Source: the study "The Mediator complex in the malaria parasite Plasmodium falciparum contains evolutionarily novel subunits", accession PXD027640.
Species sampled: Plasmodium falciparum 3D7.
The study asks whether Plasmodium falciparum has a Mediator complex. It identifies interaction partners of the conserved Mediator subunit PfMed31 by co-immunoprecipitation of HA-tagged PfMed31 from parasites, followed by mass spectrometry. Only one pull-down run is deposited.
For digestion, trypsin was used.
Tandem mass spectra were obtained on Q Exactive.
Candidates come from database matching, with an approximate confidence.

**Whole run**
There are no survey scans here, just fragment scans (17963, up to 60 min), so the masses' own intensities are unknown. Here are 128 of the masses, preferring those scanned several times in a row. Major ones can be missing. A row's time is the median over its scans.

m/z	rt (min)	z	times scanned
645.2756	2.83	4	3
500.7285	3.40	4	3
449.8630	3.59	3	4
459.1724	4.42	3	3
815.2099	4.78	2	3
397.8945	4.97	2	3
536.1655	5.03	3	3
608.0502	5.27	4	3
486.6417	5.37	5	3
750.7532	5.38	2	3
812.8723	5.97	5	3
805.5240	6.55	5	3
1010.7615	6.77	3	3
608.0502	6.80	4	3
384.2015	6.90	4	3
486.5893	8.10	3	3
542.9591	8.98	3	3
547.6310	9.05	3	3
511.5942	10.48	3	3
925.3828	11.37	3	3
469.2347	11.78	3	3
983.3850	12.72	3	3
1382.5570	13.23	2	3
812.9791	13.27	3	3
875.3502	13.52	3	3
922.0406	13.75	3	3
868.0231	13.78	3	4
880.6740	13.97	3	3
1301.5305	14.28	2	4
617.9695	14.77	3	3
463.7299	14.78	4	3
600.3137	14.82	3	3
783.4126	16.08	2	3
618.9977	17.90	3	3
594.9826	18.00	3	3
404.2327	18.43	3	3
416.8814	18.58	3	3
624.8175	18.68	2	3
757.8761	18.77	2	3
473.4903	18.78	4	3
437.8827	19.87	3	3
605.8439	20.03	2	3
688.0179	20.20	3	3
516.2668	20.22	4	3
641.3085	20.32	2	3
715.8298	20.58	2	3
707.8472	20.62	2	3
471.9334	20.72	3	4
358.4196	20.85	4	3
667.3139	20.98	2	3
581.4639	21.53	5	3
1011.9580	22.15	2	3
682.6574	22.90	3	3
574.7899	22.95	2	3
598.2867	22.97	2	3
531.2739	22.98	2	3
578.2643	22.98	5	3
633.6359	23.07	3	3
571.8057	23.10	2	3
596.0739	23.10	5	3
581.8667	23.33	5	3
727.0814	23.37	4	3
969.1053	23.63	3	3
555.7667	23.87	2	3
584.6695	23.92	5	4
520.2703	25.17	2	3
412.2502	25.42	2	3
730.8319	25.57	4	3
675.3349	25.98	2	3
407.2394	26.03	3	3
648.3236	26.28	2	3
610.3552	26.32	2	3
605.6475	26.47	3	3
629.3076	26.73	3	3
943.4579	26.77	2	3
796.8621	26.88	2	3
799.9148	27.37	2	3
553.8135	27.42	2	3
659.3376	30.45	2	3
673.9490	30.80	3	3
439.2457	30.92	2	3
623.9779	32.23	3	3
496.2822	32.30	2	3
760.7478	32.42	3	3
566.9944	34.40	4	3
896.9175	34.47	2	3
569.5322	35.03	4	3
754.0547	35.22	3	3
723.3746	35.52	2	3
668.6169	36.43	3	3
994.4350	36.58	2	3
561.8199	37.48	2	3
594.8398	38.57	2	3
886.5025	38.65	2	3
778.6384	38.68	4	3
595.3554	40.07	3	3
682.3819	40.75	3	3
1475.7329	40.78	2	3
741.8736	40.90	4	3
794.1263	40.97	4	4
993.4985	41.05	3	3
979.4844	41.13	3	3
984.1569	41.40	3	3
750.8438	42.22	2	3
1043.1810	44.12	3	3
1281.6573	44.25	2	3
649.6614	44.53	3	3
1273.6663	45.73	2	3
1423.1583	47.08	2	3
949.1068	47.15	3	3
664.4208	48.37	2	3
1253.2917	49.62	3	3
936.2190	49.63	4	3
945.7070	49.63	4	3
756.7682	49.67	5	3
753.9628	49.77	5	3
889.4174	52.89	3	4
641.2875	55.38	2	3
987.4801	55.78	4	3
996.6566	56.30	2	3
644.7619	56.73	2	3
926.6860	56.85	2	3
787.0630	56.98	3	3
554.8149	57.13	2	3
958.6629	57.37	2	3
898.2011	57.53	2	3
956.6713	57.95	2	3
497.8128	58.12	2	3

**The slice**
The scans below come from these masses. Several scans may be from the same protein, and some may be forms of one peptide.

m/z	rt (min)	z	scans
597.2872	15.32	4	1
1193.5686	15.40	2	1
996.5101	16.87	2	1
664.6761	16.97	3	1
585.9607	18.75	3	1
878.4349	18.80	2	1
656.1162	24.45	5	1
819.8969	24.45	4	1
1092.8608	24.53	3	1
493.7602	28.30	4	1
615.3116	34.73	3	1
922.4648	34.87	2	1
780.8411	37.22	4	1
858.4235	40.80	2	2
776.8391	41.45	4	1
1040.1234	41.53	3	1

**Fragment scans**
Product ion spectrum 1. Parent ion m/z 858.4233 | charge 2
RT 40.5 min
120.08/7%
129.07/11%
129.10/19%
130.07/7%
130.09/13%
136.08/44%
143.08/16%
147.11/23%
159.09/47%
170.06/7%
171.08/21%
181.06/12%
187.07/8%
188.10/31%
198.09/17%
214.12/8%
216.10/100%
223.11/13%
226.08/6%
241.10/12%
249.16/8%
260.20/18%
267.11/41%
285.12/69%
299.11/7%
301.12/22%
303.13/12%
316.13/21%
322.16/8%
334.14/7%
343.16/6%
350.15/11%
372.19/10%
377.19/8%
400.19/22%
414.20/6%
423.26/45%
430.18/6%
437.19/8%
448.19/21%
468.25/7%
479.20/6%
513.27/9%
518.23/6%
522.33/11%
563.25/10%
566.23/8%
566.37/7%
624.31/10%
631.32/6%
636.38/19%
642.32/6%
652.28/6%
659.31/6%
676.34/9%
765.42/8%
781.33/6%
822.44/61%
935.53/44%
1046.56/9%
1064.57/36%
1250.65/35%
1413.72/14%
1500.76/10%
Fragment assignments: 147.11 -> y1, 260.20 -> y2, 423.26 -> y3, 522.33 -> y4, 636.38 -> y5, 765.42 -> y6, 822.44 -> y7, 935.53 -> y8, 1064.57 -> y9, 1250.65 -> y10, 1413.72 -> y11, 1500.76 -> y12, 216.10 -> b2, 303.13 -> b3, 652.28 -> b5, 781.33 -> b6, 129.10 -> y1-18, 130.09 -> y1-17, 1046.56 -> y9-18, 198.09 -> b2-18, 285.12 -> b3-18, 448.19 -> b4-18, 188.10 -> a2, 187.07 -> internal-GE, 214.12 -> internal-NV, 301.12 -> internal-GEN, 316.13 -> internal-WE, 322.16 -> internal-YW-28, 343.16 -> internal-ENV, 350.15 -> internal-YW, 377.19 -> internal-NVY, 400.19 -> internal-GENV, 414.20 -> internal-IGEN, 437.19 -> internal-SYW, 479.20 -> internal-YWE, 566.23 -> internal-SYWE, 136.08 -> immonium Y, 159.09 -> immonium W
Match: NTSYWEIGENVYLK - fairly confident
From: Dolichyl-phosphate-mannose--protein mannosyltransferase, putative (PF3D7_1010700, Q8IJT8)

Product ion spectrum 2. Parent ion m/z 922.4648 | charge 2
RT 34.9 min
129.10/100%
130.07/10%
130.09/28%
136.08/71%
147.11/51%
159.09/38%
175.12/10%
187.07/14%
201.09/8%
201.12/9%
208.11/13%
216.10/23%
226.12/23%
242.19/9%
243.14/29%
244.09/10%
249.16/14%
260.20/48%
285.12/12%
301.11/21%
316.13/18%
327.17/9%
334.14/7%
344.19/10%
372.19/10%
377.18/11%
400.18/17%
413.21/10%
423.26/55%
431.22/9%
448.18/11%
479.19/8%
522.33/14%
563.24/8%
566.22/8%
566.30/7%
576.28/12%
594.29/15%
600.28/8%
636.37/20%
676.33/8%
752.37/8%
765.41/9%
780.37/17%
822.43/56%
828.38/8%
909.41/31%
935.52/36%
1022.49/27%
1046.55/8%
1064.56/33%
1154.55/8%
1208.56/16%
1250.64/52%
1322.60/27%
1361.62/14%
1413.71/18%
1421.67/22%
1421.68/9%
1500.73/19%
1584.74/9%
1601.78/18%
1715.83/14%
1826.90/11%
Compared with scan 1, the neutral mass is about 128.08 Da heavier. Shared peaks include that scan's y5, y6, y7, y8, y9, y10, y11 and y12. Moved by the same mass: scan 1's b2 to 344.19 (b3 here), b3 to 431.22 (b4 here), b5 to 780.37 (b6 here), b6 to 909.41 (b7 here).
Fragment assignments: 147.11 -> y1, 260.20 -> y2, 423.26 -> y3, 522.33 -> y4, 636.37 -> y5, 765.41 -> y6, 822.43 -> y7, 935.52 -> y8, 1064.56 -> y9, 1250.64 -> y10, 1413.71 -> y11, 1500.73 -> y12, 1601.78 -> y13, 1715.83 -> y14, 243.14 -> b2, 344.19 -> b3, 431.22 -> b4, 594.29 -> b5, 780.37 -> b6, 909.41 -> b7, 1022.49 -> b8, 1208.56 -> b10, 1322.60 -> b11, 1421.67 -> b12, 1584.74 -> b13, 129.10 -> y1-18, 130.09 -> y1-17, 242.19 -> y2-18, 1046.55 -> y9-18, 226.12 -> b2-17, 327.17 -> b3-17, 413.21 -> b4-18, 576.28 -> b5-18, 566.30 -> a5, 752.37 -> a6, 187.07 -> internal-GE, 216.10 -> internal-NT, 244.09 -> internal-EN, 301.11 -> internal-GEN, 316.13 -> internal-WE, 377.18 -> internal-NVY, 400.18 -> internal-GENV, 479.19 -> internal-YWE, 566.22 -> internal-SYWE, 136.08 -> immonium Y, 159.09 -> immonium W
Match: KNTSYWEIGENVYLK - confident
From: Dolichyl-phosphate-mannose--protein mannosyltransferase, putative (PF3D7_1010700, Q8IJT8)

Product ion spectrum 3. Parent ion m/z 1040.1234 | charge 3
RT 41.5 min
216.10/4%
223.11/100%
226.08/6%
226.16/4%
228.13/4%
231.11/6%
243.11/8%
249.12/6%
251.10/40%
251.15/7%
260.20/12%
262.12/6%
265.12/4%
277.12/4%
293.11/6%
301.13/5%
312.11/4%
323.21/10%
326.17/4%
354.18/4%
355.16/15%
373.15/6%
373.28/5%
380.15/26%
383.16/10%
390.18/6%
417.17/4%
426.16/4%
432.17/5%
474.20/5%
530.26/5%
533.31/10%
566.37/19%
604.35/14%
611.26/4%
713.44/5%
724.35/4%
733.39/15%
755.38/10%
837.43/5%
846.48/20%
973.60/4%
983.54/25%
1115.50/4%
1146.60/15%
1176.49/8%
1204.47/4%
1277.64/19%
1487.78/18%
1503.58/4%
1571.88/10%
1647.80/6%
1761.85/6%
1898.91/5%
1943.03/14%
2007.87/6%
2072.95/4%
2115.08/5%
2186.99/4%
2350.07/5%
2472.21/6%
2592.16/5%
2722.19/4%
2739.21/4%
Fragment assignments: 260.20 -> y2, 373.28 -> y3, 533.31 -> y4, 604.35 -> y5, 733.39 -> y6, 846.48 -> y7, 983.54 -> y8, 1146.60 -> y9, 1277.64 -> y10, 1487.78 -> y12, 1647.80 -> y13, 1761.85 -> y14, 1898.91 -> y15, 2072.95 -> y16, 2186.99 -> y17, 2350.07 -> y18, 2592.16 -> y20, 2739.21 -> y21, 251.10 -> b2, 380.15 -> b3, 2722.19 -> y21-17, 223.11 -> a2, 243.11 -> internal-NQ, 249.12 -> internal-EF-28, 251.15 -> internal-HL, 262.12 -> internal-FN, 265.12 -> internal-YE-28, 277.12 -> internal-EF, 293.11 -> internal-YE, 301.13 -> internal-YH, 312.11 -> internal-C[+71.0371]H, 390.18 -> internal-FNQ, 426.16 -> internal-NC[+71.0371]H, 432.17 -> internal-MYH, 474.20 -> internal-LEAC[+57.0215]
Match: SYEFNQYNC[+71.0371]HNC[+57.0215]PIMYHLEAC[+57.0215]ILK - fairly confident
From: Dolichyl-phosphate-mannose--protein mannosyltransferase, putative (PF3D7_1010700, Q8IJT8)

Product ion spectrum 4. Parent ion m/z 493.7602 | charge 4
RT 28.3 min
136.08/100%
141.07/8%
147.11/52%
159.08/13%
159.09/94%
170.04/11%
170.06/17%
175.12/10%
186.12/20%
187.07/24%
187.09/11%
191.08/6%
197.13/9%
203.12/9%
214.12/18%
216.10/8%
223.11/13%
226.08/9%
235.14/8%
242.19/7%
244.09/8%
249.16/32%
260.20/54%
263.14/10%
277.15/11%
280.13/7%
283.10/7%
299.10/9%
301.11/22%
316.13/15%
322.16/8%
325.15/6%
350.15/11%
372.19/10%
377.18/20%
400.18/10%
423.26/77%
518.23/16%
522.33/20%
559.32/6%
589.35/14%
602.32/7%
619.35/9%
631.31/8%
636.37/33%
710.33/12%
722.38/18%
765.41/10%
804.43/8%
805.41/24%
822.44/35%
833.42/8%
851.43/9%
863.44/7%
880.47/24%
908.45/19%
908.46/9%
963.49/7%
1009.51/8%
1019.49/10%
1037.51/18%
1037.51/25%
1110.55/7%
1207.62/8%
Compared with scan 2, this peptide measures about 128.10 Da heavier. Recurring here: scan 2's y1, y2, y3, y4, y5, y6 and y7. Moved by the same mass: that scan's b4 to 559.32 (b5 here), b5 to 722.38 (b6 here), b6 to 908.46 (b7 here), b7 to 1037.51 (b8 here).
Fragment assignments: 147.11 -> y1, 260.20 -> y2, 423.26 -> y3, 522.33 -> y4, 636.37 -> y5, 765.41 -> y6, 822.44 -> y7, 186.12 -> b3^2, 559.32 -> b5, 722.38 -> b6, 908.46 -> b7, 1037.51 -> b8, 1207.62 -> b10, 242.19 -> y2-18, 619.35 -> y5-17, 804.43 -> y7-18, 805.41 -> y7-17, 1019.49 -> b8-18, 880.47 -> a7, 1009.51 -> a8, 159.08 -> internal-GE-28, 187.07 -> internal-GE, 214.12 -> internal-NV, 216.10 -> internal-NT, 226.08 -> internal-EN-18, 235.14 -> internal-VY-28, 244.09 -> internal-EN, 249.16 -> internal-YL-28, 263.14 -> internal-VY, 277.15 -> internal-YL, 283.10 -> internal-GEN-18, 301.11 -> internal-GEN, 316.13 -> internal-WE, 322.16 -> internal-YW-28, 350.15 -> internal-YW, 377.18 -> internal-NVY, 400.18 -> internal-GENV, 136.08 -> immonium Y, 159.09 -> immonium W
Match: KKNTSYWEIGENVYLK - confident
From: Dolichyl-phosphate-mannose--protein mannosyltransferase, putative (PF3D7_1010700, Q8IJT8)

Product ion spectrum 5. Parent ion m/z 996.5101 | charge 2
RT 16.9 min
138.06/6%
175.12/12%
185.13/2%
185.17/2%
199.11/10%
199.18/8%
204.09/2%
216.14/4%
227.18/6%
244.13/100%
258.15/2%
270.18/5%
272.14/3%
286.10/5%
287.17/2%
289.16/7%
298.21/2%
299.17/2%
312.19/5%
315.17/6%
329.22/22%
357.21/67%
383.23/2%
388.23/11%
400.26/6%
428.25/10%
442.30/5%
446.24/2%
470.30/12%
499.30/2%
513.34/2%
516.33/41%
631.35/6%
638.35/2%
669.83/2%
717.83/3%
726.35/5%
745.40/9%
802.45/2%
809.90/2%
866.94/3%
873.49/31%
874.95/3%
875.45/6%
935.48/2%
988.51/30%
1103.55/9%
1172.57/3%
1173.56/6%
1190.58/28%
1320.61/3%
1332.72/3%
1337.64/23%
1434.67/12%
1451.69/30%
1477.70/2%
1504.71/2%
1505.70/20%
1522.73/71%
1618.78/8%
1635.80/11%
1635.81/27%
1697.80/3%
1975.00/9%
Fragment assignments: 175.12 -> y1, 289.16 -> y2, 388.23 -> y3, 516.33 -> y4, 631.35 -> y5, 745.40 -> y6, 873.49 -> y7, 988.51 -> y8, 1103.55 -> y9, 1190.58 -> y10, 1337.64 -> y11, 1451.69 -> y12, 726.35 -> y12^2, 1522.73 -> y13, 1635.80 -> y14, 874.95 -> y15^2, 244.13 -> b3, 357.21 -> b4, 470.30 -> b5, 802.45 -> b8, 272.14 -> y2-17, 499.30 -> y4-17, 1172.57 -> y10-18, 1173.56 -> y10-17, 1320.61 -> y11-17, 1434.67 -> y12-17, 717.83 -> y12-17^2, 1504.71 -> y13-18, 1505.70 -> y13-17, 1618.78 -> y14-17, 809.90 -> y14-17^2, 638.35 -> b7-17, 216.14 -> a3, 329.22 -> a4, 442.30 -> a5, 185.13 -> internal-IA, 199.18 -> internal-II-28, 227.18 -> internal-II, 270.18 -> internal-GVI, 298.21 -> internal-IIA, 299.17 -> internal-IAN, 446.24 -> internal-IANF
Match: SGVIIANFSDDKNDKVNR - confident
From: Dolichyl-phosphate-mannose--protein mannosyltransferase, putative (PF3D7_1010700, Q8IJT8)

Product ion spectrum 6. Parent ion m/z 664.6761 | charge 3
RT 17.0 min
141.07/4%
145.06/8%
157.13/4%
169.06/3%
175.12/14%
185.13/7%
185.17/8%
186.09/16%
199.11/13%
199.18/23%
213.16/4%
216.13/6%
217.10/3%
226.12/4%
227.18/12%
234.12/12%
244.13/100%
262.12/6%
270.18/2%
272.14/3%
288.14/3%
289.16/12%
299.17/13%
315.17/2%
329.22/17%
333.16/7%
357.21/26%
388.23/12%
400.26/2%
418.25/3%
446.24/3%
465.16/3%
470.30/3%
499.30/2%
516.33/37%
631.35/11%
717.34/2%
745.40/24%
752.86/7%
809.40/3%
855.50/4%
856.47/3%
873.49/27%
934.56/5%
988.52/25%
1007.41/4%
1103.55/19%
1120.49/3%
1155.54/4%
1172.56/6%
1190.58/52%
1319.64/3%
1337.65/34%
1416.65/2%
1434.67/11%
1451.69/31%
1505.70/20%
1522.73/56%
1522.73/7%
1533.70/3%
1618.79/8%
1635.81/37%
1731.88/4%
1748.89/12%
The same neutral mass as scan 5, in a different charge state and at about the same time. Recurring here: scan 5's y7, y8, y9, y10, y11, y12, y13 and y14.
Fragment assignments: 175.12 -> y1, 289.16 -> y2, 388.23 -> y3, 516.33 -> y4, 631.35 -> y5, 745.40 -> y6, 873.49 -> y7, 988.52 -> y8, 1103.55 -> y9, 1190.58 -> y10, 1337.65 -> y11, 1451.69 -> y12, 1522.73 -> y13, 1635.81 -> y14, 1748.89 -> y15, 145.06 -> b2, 244.13 -> b3, 357.21 -> b4, 470.30 -> b5, 272.14 -> y2-17, 499.30 -> y4-17, 856.47 -> y7-17, 1172.56 -> y10-18, 1319.64 -> y11-18, 1434.67 -> y12-17, 717.34 -> y12-18^2, 1505.70 -> y13-17, 752.86 -> y13-18^2, 1618.79 -> y14-17, 809.40 -> y14-18^2, 1731.88 -> y15-17, 226.12 -> b3-18, 216.13 -> a3, 329.22 -> a4, 157.13 -> internal-IA-28, 185.13 -> internal-IA, 185.17 -> internal-VI-28, 186.09 -> internal-AN, 199.18 -> internal-II-28, 213.16 -> internal-VI, 227.18 -> internal-II, 234.12 -> internal-NF-28, 262.12 -> internal-NF, 270.18 -> internal-GVI, 299.17 -> internal-IAN, 333.16 -> internal-ANF, 446.24 -> internal-IANF, 465.16 -> internal-FSDD
Match: SGVIIANFSDDKNDKVNR - confident
From: Dolichyl-phosphate-mannose--protein mannosyltransferase, putative (PF3D7_1010700, Q8IJT8)

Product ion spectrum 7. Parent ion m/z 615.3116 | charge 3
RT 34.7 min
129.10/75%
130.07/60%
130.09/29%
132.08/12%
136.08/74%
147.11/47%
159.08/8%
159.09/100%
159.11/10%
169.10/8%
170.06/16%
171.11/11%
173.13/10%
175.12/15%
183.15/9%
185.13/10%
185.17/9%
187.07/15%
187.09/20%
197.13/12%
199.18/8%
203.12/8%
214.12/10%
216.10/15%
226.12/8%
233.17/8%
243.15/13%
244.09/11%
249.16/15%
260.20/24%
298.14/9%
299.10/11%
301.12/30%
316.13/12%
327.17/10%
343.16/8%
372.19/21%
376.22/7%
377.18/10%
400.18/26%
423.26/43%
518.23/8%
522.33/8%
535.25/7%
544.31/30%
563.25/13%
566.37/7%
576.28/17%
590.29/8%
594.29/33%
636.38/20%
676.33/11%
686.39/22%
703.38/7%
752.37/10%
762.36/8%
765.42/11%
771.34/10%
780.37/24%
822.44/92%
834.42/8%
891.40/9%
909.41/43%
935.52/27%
The same neutral mass as scan 2, at another charge and at about the same time. Recurring here: that scan's y1, y2, y3, y4, y5, y6, y7 and y8.
Fragment assignments: 147.11 -> y1, 260.20 -> y2, 423.26 -> y3, 522.33 -> y4, 636.38 -> y5, 765.42 -> y6, 822.44 -> y7, 935.52 -> y8, 243.15 -> b2, 594.29 -> b5, 780.37 -> b6, 909.41 -> b7, 129.10 -> y1-18, 130.09 -> y1-17, 226.12 -> b2-17, 327.17 -> b3-17, 576.28 -> b5-18, 762.36 -> b6-18, 891.40 -> b7-18, 752.37 -> a6, 159.08 -> internal-GE-28, 171.11 -> internal-IG, 187.07 -> internal-GE, 214.12 -> internal-NV, 216.10 -> internal-NT, 244.09 -> internal-EN, 301.12 -> internal-GEN, 316.13 -> internal-WE, 343.16 -> internal-ENV, 376.22 -> internal-VYL, 377.18 -> internal-NVY, 400.18 -> internal-GENV, 136.08 -> immonium Y, 159.09 -> immonium W
Match: KNTSYWEIGENVYLK - confident
From: Dolichyl-phosphate-mannose--protein mannosyltransferase, putative (PF3D7_1010700, Q8IJT8)

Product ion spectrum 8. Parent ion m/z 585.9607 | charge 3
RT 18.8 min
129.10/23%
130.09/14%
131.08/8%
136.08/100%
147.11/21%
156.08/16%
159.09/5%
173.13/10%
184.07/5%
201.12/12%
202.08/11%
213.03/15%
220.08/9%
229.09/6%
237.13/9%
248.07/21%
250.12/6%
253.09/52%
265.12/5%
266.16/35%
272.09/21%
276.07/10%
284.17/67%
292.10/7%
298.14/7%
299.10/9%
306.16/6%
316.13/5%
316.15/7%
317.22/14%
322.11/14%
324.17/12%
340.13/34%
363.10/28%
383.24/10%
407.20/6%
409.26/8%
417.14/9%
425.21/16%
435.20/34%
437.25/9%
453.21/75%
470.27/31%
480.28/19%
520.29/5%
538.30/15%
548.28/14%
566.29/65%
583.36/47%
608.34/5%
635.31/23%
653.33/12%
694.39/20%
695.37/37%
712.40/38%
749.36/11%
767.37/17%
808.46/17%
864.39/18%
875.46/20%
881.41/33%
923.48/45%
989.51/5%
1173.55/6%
Fragment assignments: 147.11 -> y1, 284.17 -> y2, 383.24 -> y3, 470.27 -> y4, 583.36 -> y5, 712.40 -> y6, 875.46 -> y7, 989.51 -> y8, 253.09 -> b2, 340.13 -> b3, 453.21 -> b4, 566.29 -> b5, 653.33 -> b6, 767.37 -> b7, 881.41 -> b8, 129.10 -> y1-18, 130.09 -> y1-17, 266.16 -> y2-18, 694.39 -> y6-18, 695.37 -> y6-17, 1173.55 -> y10-17, 322.11 -> b3-18, 435.20 -> b4-18, 548.28 -> b5-18, 635.31 -> b6-18, 749.36 -> b7-18, 864.39 -> b8-17, 425.21 -> a4, 538.30 -> a5, 173.13 -> internal-SI-28, 184.07 -> internal-SN-18, 201.12 -> internal-SI, 202.08 -> internal-SN, 229.09 -> internal-NN, 237.13 -> internal-VH, 298.14 -> internal-DSI-18, 306.16 -> internal-SVH-18, 316.13 -> internal-SNN, 316.15 -> internal-DSI, 324.17 -> internal-SVH, 437.25 -> internal-LSVH, 136.08 -> immonium Y
Match: HDSILSNNYELSVHK - confident
From: Dolichyl-phosphate-mannose--protein mannosyltransferase, putative (PF3D7_1010700, Q8IJT8)
Probably mixed in: SC[+57.0215]DISQYGIK [z=2] - 248.07 -> b2, 317.22 -> y3, 363.10 -> b3, 480.28 -> y4, 608.34 -> y5, 808.46 -> y7, 923.48 -> y8

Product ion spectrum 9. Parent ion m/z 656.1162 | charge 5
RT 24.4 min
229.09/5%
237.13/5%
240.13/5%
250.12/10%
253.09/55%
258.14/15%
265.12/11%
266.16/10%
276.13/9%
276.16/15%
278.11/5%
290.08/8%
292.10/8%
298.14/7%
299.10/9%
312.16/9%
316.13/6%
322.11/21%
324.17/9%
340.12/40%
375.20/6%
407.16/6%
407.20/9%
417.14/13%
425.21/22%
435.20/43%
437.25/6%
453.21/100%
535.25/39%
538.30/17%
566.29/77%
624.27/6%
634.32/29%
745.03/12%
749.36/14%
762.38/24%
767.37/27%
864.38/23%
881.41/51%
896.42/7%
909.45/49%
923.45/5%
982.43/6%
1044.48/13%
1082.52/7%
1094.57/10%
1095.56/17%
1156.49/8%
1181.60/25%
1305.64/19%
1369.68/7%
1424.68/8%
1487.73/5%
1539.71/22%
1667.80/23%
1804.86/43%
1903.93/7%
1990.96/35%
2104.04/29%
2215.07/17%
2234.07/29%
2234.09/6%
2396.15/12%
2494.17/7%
Against scan 8, this peptide measures about 1520.68 Da heavier. Shared peaks include that scan's b2, b3, b4, b5, b7 and b8. Moved by the same mass: that scan's y1 to 1667.80 (y14 here), y2 to 1804.86 (y15 here), y3 to 1903.93 (y16 here), y4 to 1990.96 (y17 here), y5 to 2104.04 (y18 here).
Fragment assignments: 276.16 -> y2, 535.25 -> y4, 634.32 -> y5, 762.38 -> y6, 909.45 -> y7, 1094.57 -> y9, 1181.60 -> y10, 1424.68 -> y12, 1539.71 -> y13, 1667.80 -> y14, 1804.86 -> y15, 1903.93 -> y16, 1990.96 -> y17, 2104.04 -> y18, 745.03 -> y19^3, 2396.15 -> y20, 253.09 -> b2, 340.12 -> b3, 453.21 -> b4, 566.29 -> b5, 767.37 -> b7, 881.41 -> b8, 1044.48 -> b9, 258.14 -> y2-18, 2215.07 -> y19-18, 322.11 -> b3-18, 435.20 -> b4-18, 749.36 -> b7-18, 864.38 -> b8-17, 1156.49 -> b10-17, 425.21 -> a4, 538.30 -> a5, 229.09 -> internal-NN, 237.13 -> internal-VH, 250.12 -> internal-NY-28, 266.16 -> internal-HK, 276.13 -> internal-FQ, 278.11 -> internal-NY, 290.08 -> internal-C[+57.0215]E, 316.13 -> internal-SNN, 324.17 -> internal-SVH, 375.20 -> internal-FQV, 407.16 -> internal-NYE, 437.25 -> internal-LSVH
Match: HDSILSNNYELSVHKDNESGKFQVVC[+57.0215]EK - confident
From: Dolichyl-phosphate-mannose--protein mannosyltransferase, putative (PF3D7_1010700, Q8IJT8)

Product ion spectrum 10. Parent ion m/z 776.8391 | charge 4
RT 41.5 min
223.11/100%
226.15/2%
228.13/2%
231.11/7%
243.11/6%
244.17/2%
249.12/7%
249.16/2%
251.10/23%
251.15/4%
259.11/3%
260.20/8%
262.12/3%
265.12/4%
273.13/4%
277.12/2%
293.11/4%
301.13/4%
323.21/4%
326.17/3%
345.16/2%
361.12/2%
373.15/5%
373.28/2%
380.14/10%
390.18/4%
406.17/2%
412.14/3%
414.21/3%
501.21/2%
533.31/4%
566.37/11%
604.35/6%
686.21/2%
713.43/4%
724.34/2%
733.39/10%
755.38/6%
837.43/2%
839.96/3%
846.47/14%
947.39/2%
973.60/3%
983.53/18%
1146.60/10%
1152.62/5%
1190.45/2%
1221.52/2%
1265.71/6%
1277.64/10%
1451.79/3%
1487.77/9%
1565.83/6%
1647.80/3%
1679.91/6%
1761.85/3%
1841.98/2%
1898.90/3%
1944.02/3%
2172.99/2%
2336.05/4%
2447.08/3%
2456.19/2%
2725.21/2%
Compared with scan 3, the neutral mass is about 14.02 Da lighter. Recurring here: that scan's y7, y8, y9, y10, y12, y13, y14 and y15. Shifted by that mass: that scan's y17 to 2172.99, y18 to 2336.05, y21 to 2725.21.
Fragment assignments: 260.20 -> y2, 373.28 -> y3, 533.31 -> y4, 604.35 -> y5, 733.39 -> y6, 846.47 -> y7, 983.53 -> y8, 1146.60 -> y9, 1277.64 -> y10, 1487.77 -> y12, 1647.80 -> y13, 1761.85 -> y14, 1898.90 -> y15, 2172.99 -> y17, 2336.05 -> y18, 2725.21 -> y21, 251.10 -> b2, 380.14 -> b3, 2447.08 -> y19-17, 223.11 -> a2, 243.11 -> internal-NQ, 249.12 -> internal-EF-28, 251.15 -> internal-HL, 259.11 -> internal-EF-18, 262.12 -> internal-FN, 265.12 -> internal-YE-28, 273.13 -> internal-YH-28, 277.12 -> internal-EF, 293.11 -> internal-YE, 301.13 -> internal-YH, 345.16 -> internal-AC[+57.0215]I, 361.12 -> internal-EAC[+57.0215], 390.18 -> internal-FNQ, 406.17 -> internal-NQY, 412.14 -> internal-NC[+57.0215]H, 414.21 -> internal-YHL
Match: SYEFNQYNC[+57.0215]HNC[+57.0215]PIMYHLEAC[+57.0215]ILK - fairly confident
From: Dolichyl-phosphate-mannose--protein mannosyltransferase, putative (PF3D7_1010700, Q8IJT8)

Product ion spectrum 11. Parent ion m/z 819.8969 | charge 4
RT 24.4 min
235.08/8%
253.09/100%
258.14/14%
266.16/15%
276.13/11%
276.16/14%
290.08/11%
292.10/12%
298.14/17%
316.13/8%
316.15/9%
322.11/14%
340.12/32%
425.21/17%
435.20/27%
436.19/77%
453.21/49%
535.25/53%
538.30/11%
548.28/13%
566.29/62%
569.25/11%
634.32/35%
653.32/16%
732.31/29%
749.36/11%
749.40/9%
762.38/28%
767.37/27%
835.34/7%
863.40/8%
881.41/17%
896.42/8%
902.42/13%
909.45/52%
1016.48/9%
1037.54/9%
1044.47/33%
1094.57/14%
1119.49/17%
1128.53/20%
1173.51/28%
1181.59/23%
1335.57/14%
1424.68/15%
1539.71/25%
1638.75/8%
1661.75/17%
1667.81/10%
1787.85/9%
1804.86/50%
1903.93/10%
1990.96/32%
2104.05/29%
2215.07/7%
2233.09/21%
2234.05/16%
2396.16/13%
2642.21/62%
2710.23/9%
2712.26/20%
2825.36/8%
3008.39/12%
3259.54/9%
The same neutral mass as scan 9, at another charge and at about the same time. The peaks in common include scan 9's y12, y13, y14, y15, y16, y17, y18 and y20.
Fragment assignments: 276.16 -> y2, 436.19 -> y3, 535.25 -> y4, 634.32 -> y5, 762.38 -> y6, 909.45 -> y7, 1037.54 -> y8, 1094.57 -> y9, 1181.59 -> y10, 1424.68 -> y12, 1539.71 -> y13, 1667.81 -> y14, 1804.86 -> y15, 1903.93 -> y16, 1990.96 -> y17, 2104.05 -> y18, 2233.09 -> y19, 2396.16 -> y20, 253.09 -> b2, 340.12 -> b3, 453.21 -> b4, 566.29 -> b5, 653.32 -> b6, 767.37 -> b7, 881.41 -> b8, 1044.47 -> b9, 1173.51 -> b10, 258.14 -> y2-18, 1787.85 -> y15-17, 2215.07 -> y19-18, 235.08 -> b2-18, 322.11 -> b3-18, 435.20 -> b4-18, 548.28 -> b5-18, 749.36 -> b7-18, 863.40 -> b8-18, 425.21 -> a4, 538.30 -> a5, 1016.48 -> a9, 266.16 -> internal-HK, 276.13 -> internal-FQ, 290.08 -> internal-C[+57.0215]E, 298.14 -> internal-DSI-18, 316.13 -> internal-SNN, 316.15 -> internal-DSI
Match: HDSILSNNYELSVHKDNESGKFQVVC[+57.0215]EK - confident
From: Dolichyl-phosphate-mannose--protein mannosyltransferase, putative (PF3D7_1010700, Q8IJT8)

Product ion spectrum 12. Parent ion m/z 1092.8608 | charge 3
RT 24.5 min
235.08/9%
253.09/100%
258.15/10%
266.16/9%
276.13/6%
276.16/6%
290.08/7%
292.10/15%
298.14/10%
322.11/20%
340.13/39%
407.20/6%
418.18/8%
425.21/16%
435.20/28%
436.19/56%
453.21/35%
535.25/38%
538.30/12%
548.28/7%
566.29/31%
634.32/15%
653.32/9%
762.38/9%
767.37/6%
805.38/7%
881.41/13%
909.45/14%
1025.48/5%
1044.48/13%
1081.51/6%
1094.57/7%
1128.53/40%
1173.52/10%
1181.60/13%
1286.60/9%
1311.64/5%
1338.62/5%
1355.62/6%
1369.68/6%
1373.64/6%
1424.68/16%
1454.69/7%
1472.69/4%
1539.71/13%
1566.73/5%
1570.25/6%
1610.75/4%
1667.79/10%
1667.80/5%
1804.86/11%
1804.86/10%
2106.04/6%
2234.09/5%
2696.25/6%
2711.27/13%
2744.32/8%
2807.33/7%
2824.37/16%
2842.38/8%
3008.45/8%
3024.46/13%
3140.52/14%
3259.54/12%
Same neutral mass as scan 11, in a different charge state and at about the same time. Shared peaks include scan 11's y6, y7, y9, y10, y12, y13, y14 and y15.
Fragment assignments: 276.16 -> y2, 436.19 -> y3, 535.25 -> y4, 634.32 -> y5, 762.38 -> y6, 909.45 -> y7, 1094.57 -> y9, 1181.60 -> y10, 1424.68 -> y12, 1539.71 -> y13, 1667.80 -> y14, 1804.86 -> y15, 2711.27 -> y23, 2824.37 -> y24, 3024.46 -> y26, 1570.25 -> y27^2, 253.09 -> b2, 340.13 -> b3, 453.21 -> b4, 566.29 -> b5, 653.32 -> b6, 767.37 -> b7, 881.41 -> b8, 1044.48 -> b9, 1173.52 -> b10, 1286.60 -> b11, 1373.64 -> b12, 1472.69 -> b13, 805.38 -> b14^2, 258.15 -> y2-18, 418.18 -> y3-18, 2807.33 -> y24-17, 235.08 -> b2-18, 322.11 -> b3-18, 435.20 -> b4-18, 548.28 -> b5-18, 1355.62 -> b12-18, 1454.69 -> b13-18, 425.21 -> a4, 538.30 -> a5, 266.16 -> internal-HK, 276.13 -> internal-FQ, 290.08 -> internal-C[+57.0215]E
Match: HDSILSNNYELSVHKDNESGKFQVVC[+57.0215]EK - confident
From: Dolichyl-phosphate-mannose--protein mannosyltransferase, putative (PF3D7_1010700, Q8IJT8)

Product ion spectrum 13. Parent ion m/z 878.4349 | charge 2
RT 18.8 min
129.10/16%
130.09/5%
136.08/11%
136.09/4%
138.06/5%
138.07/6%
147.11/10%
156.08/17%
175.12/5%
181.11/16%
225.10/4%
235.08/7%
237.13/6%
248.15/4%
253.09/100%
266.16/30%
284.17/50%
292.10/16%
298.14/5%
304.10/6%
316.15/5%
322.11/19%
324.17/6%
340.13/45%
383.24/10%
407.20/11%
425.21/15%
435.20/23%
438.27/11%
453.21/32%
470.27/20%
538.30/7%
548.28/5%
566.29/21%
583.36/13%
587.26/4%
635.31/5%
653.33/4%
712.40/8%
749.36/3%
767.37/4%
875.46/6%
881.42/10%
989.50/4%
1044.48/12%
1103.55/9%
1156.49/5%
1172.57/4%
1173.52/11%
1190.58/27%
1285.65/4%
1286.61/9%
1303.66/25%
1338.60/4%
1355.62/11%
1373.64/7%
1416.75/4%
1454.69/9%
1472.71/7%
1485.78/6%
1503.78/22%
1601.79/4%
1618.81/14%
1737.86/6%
Same neutral mass as scan 8, at another charge and at about the same time. The peaks in common include scan 8's y1, y2, y3, y4, y5, y6, y7 and y8.
Fragment assignments: 147.11 -> y1, 284.17 -> y2, 383.24 -> y3, 470.27 -> y4, 583.36 -> y5, 712.40 -> y6, 875.46 -> y7, 989.50 -> y8, 1103.55 -> y9, 1190.58 -> y10, 1303.66 -> y11, 1416.75 -> y12, 1503.78 -> y13, 1618.81 -> y14, 253.09 -> b2, 340.13 -> b3, 453.21 -> b4, 566.29 -> b5, 653.33 -> b6, 767.37 -> b7, 881.42 -> b8, 1044.48 -> b9, 1173.52 -> b10, 587.26 -> b10^2, 1286.61 -> b11, 1373.64 -> b12, 1472.71 -> b13, 129.10 -> y1-18, 130.09 -> y1-17, 266.16 -> y2-18, 1172.57 -> y10-18, 1285.65 -> y11-18, 1485.78 -> y13-18, 1601.79 -> y14-17, 235.08 -> b2-18, 322.11 -> b3-18, 435.20 -> b4-18, 548.28 -> b5-18, 635.31 -> b6-18, 749.36 -> b7-18, 1156.49 -> b10-17, 1355.62 -> b12-18, 1454.69 -> b13-18, 225.10 -> a2, 425.21 -> a4, 538.30 -> a5, 237.13 -> internal-VH, 298.14 -> internal-DSI-18, 316.15 -> internal-DSI, 324.17 -> internal-SVH, 136.08 -> immonium Y
Match: HDSILSNNYELSVHK - confident
From: Dolichyl-phosphate-mannose--protein mannosyltransferase, putative (PF3D7_1010700, Q8IJT8)

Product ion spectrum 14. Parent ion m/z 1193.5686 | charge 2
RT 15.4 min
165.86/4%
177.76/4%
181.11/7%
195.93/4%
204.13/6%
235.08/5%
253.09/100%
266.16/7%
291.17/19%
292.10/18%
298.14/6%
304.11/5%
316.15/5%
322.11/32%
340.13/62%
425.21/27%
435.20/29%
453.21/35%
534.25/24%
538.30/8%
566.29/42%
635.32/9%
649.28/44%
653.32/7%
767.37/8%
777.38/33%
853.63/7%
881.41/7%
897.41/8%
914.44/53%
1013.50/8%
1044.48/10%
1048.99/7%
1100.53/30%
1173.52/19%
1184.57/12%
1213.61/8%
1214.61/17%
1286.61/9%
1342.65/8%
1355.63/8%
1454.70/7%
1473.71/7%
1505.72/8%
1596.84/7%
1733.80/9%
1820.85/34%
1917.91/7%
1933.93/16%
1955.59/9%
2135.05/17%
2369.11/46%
Against scan 8, the neutral mass is about 630.26 Da heavier. Shared peaks include that scan's b2, b3, b4, b5, b6, b7 and b8. Shifted by that mass: scan 8's y1 to 777.38 (y7 here), y2 to 914.44 (y8 here), y3 to 1013.50 (y9 here), y4 to 1100.53 (y10 here), y5 to 1213.61 (y11 here).
Fragment assignments: 204.13 -> y2, 291.17 -> y3, 534.25 -> y5, 649.28 -> y6, 777.38 -> y7, 914.44 -> y8, 1013.50 -> y9, 1100.53 -> y10, 1213.61 -> y11, 1342.65 -> y12, 1505.72 -> y13, 1733.80 -> y15, 1820.85 -> y16, 1933.93 -> y17, 253.09 -> b2, 340.13 -> b3, 453.21 -> b4, 566.29 -> b5, 653.32 -> b6, 767.37 -> b7, 881.41 -> b8, 1044.48 -> b9, 1173.52 -> b10, 1286.61 -> b11, 897.41 -> y8-17, 235.08 -> b2-18, 322.11 -> b3-18, 435.20 -> b4-18, 635.32 -> b6-18, 1355.63 -> b12-18, 1454.70 -> b13-18, 425.21 -> a4, 538.30 -> a5, 1184.57 -> precursor-18^2, 266.16 -> internal-HK, 298.14 -> internal-DSI-18, 316.15 -> internal-DSI
Match: HDSILSNNYELSVHKDNESGK - confident
From: Dolichyl-phosphate-mannose--protein mannosyltransferase, putative (PF3D7_1010700, Q8IJT8)

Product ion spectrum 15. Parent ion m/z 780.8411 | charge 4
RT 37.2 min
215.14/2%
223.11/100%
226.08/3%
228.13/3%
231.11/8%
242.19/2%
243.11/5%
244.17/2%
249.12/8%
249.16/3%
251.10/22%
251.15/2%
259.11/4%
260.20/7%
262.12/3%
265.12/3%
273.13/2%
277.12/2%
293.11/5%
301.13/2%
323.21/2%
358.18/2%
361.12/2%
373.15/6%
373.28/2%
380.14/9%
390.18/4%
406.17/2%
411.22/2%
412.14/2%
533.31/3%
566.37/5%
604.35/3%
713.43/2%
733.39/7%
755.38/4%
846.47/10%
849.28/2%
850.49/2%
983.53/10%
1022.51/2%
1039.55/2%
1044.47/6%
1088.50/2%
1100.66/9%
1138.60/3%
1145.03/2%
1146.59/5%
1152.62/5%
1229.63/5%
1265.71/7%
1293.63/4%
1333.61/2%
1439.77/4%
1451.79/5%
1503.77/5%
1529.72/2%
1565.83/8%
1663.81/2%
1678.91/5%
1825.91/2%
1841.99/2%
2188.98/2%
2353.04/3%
Against scan 10, the neutral mass is about 16.01 Da heavier. Recurring here: scan 10's y2, y3, y4, y5, y6, y7, y8 and y9. Shifted by that mass: that scan's y10 to 1293.63, y12 to 1503.77, y13 to 1663.81, y17 to 2188.98.
Fragment assignments: 260.20 -> y2, 373.28 -> y3, 533.31 -> y4, 604.35 -> y5, 733.39 -> y6, 846.47 -> y7, 983.53 -> y8, 1146.59 -> y9, 1293.63 -> y10, 1503.77 -> y12, 1663.81 -> y13, 2188.98 -> y17, 251.10 -> b2, 380.14 -> b3, 242.19 -> y2-18, 1229.63 -> y10-64, 1439.77 -> y12-64, 223.11 -> a2, 243.11 -> internal-NQ, 249.12 -> internal-EF-28, 251.15 -> internal-HL, 259.11 -> internal-EF-18, 262.12 -> internal-FN, 265.12 -> internal-YE-28, 273.13 -> internal-YH-28, 277.12 -> internal-EF, 293.11 -> internal-YE, 301.13 -> internal-YH, 358.18 -> internal-PIM[+15.9949], 361.12 -> internal-EAC[+57.0215], 390.18 -> internal-FNQ, 406.17 -> internal-NQY, 412.14 -> internal-NC[+57.0215]H
Match: SYEFNQYNC[+57.0215]HNC[+57.0215]PIM[+15.9949]YHLEAC[+57.0215]ILK - confident
From: Dolichyl-phosphate-mannose--protein mannosyltransferase, putative (PF3D7_1010700, Q8IJT8)

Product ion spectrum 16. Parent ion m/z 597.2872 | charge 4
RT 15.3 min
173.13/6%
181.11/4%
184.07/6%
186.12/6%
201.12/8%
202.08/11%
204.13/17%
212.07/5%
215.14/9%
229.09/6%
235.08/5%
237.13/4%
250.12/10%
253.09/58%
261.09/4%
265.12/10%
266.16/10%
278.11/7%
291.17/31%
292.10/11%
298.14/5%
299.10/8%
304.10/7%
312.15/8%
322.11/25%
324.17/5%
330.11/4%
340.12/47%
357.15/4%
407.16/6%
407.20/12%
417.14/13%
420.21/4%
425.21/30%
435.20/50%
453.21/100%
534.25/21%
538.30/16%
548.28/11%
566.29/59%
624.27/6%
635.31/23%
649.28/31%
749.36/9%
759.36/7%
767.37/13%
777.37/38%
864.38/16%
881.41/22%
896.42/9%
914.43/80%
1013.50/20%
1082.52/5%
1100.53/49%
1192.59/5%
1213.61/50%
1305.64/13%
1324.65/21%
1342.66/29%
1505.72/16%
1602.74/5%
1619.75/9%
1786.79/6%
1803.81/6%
The same neutral mass as scan 14, at another charge and at about the same time. Recurring here: scan 14's y6, y7, y8, y9, y10, y11, y12 and y13.
Fragment assignments: 204.13 -> y2, 291.17 -> y3, 420.21 -> y4, 534.25 -> y5, 649.28 -> y6, 777.37 -> y7, 914.43 -> y8, 1013.50 -> y9, 1100.53 -> y10, 1213.61 -> y11, 1342.66 -> y12, 1505.72 -> y13, 1619.75 -> y14, 253.09 -> b2, 340.12 -> b3, 453.21 -> b4, 566.29 -> b5, 767.37 -> b7, 881.41 -> b8, 186.12 -> y2-18, 759.36 -> y7-18, 896.42 -> y8-18, 1082.52 -> y10-18, 1324.65 -> y12-18, 1602.74 -> y14-17, 1803.81 -> y16-17, 235.08 -> b2-18, 322.11 -> b3-18, 435.20 -> b4-18, 548.28 -> b5-18, 635.31 -> b6-18, 749.36 -> b7-18, 864.38 -> b8-17, 425.21 -> a4, 538.30 -> a5, 173.13 -> internal-SI-28, 184.07 -> internal-SN-18, 201.12 -> internal-SI, 202.08 -> internal-SN, 229.09 -> internal-NN, 237.13 -> internal-VH, 250.12 -> internal-NY-28, 266.16 -> internal-HK, 278.11 -> internal-NY, 324.17 -> internal-SVH, 407.16 -> internal-NYE
Match: HDSILSNNYELSVHKDNESGK - confident
From: Dolichyl-phosphate-mannose--protein mannosyltransferase, putative (PF3D7_1010700, Q8IJT8)

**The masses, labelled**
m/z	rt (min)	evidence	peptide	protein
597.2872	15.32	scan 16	HDSILSNNYELSVHKDNESGK	Dolichyl-phosphate-mannose--protein mannosyltransferase, putative (Q8IJT8)
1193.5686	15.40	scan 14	HDSILSNNYELSVHKDNESGK	Dolichyl-phosphate-mannose--protein mannosyltransferase, putative (Q8IJT8)
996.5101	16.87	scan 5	SGVIIANFSDDKNDKVNR	Dolichyl-phosphate-mannose--protein mannosyltransferase, putative (Q8IJT8)
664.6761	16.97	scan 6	SGVIIANFSDDKNDKVNR	Dolichyl-phosphate-mannose--protein mannosyltransferase, putative (Q8IJT8)
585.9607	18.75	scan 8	HDSILSNNYELSVHK	Dolichyl-phosphate-mannose--protein mannosyltransferase, putative (Q8IJT8)
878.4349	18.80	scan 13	HDSILSNNYELSVHK	Dolichyl-phosphate-mannose--protein mannosyltransferase, putative (Q8IJT8)
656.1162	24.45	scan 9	HDSILSNNYELSVHKDNESGKFQVVC[+57.0215]EK	Dolichyl-phosphate-mannose--protein mannosyltransferase, putative (Q8IJT8)
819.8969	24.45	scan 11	HDSILSNNYELSVHKDNESGKFQVVC[+57.0215]EK	Dolichyl-phosphate-mannose--protein mannosyltransferase, putative (Q8IJT8)
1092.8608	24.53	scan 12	HDSILSNNYELSVHKDNESGKFQVVC[+57.0215]EK	Dolichyl-phosphate-mannose--protein mannosyltransferase, putative (Q8IJT8)
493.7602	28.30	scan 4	KKNTSYWEIGENVYLK	Dolichyl-phosphate-mannose--protein mannosyltransferase, putative (Q8IJT8)
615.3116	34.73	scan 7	KNTSYWEIGENVYLK	Dolichyl-phosphate-mannose--protein mannosyltransferase, putative (Q8IJT8)
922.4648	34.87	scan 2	KNTSYWEIGENVYLK	Dolichyl-phosphate-mannose--protein mannosyltransferase, putative (Q8IJT8)
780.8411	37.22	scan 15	SYEFNQYNC[+57.0215]HNC[+57.0215]PIM[+15.9949]YHLEAC[+57.0215]ILK	Dolichyl-phosphate-mannose--protein mannosyltransferase, putative (Q8IJT8)
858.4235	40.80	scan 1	NTSYWEIGENVYLK	Dolichyl-phosphate-mannose--protein mannosyltransferase, putative (Q8IJT8)
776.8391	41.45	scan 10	SYEFNQYNC[+57.0215]HNC[+57.0215]PIMYHLEAC[+57.0215]ILK	Dolichyl-phosphate-mannose--protein mannosyltransferase, putative (Q8IJT8)
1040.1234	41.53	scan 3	SYEFNQYNC[+71.0371]HNC[+57.0215]PIMYHLEAC[+57.0215]ILK	Dolichyl-phosphate-mannose--protein mannosyltransferase, putative (Q8IJT8)

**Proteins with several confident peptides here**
- Scans 1, 2, 3, 4, 5, 6, 7, 8, 9, 10, 11, 12, 13, 14, 15 and 16: 8 peptides of Dolichyl-phosphate-mannose--protein mannosyltransferase, putative (PF3D7_1010700, Q8IJT8). These scans cover residues 110-153, 166-189 and 203-220 of its 223 residues.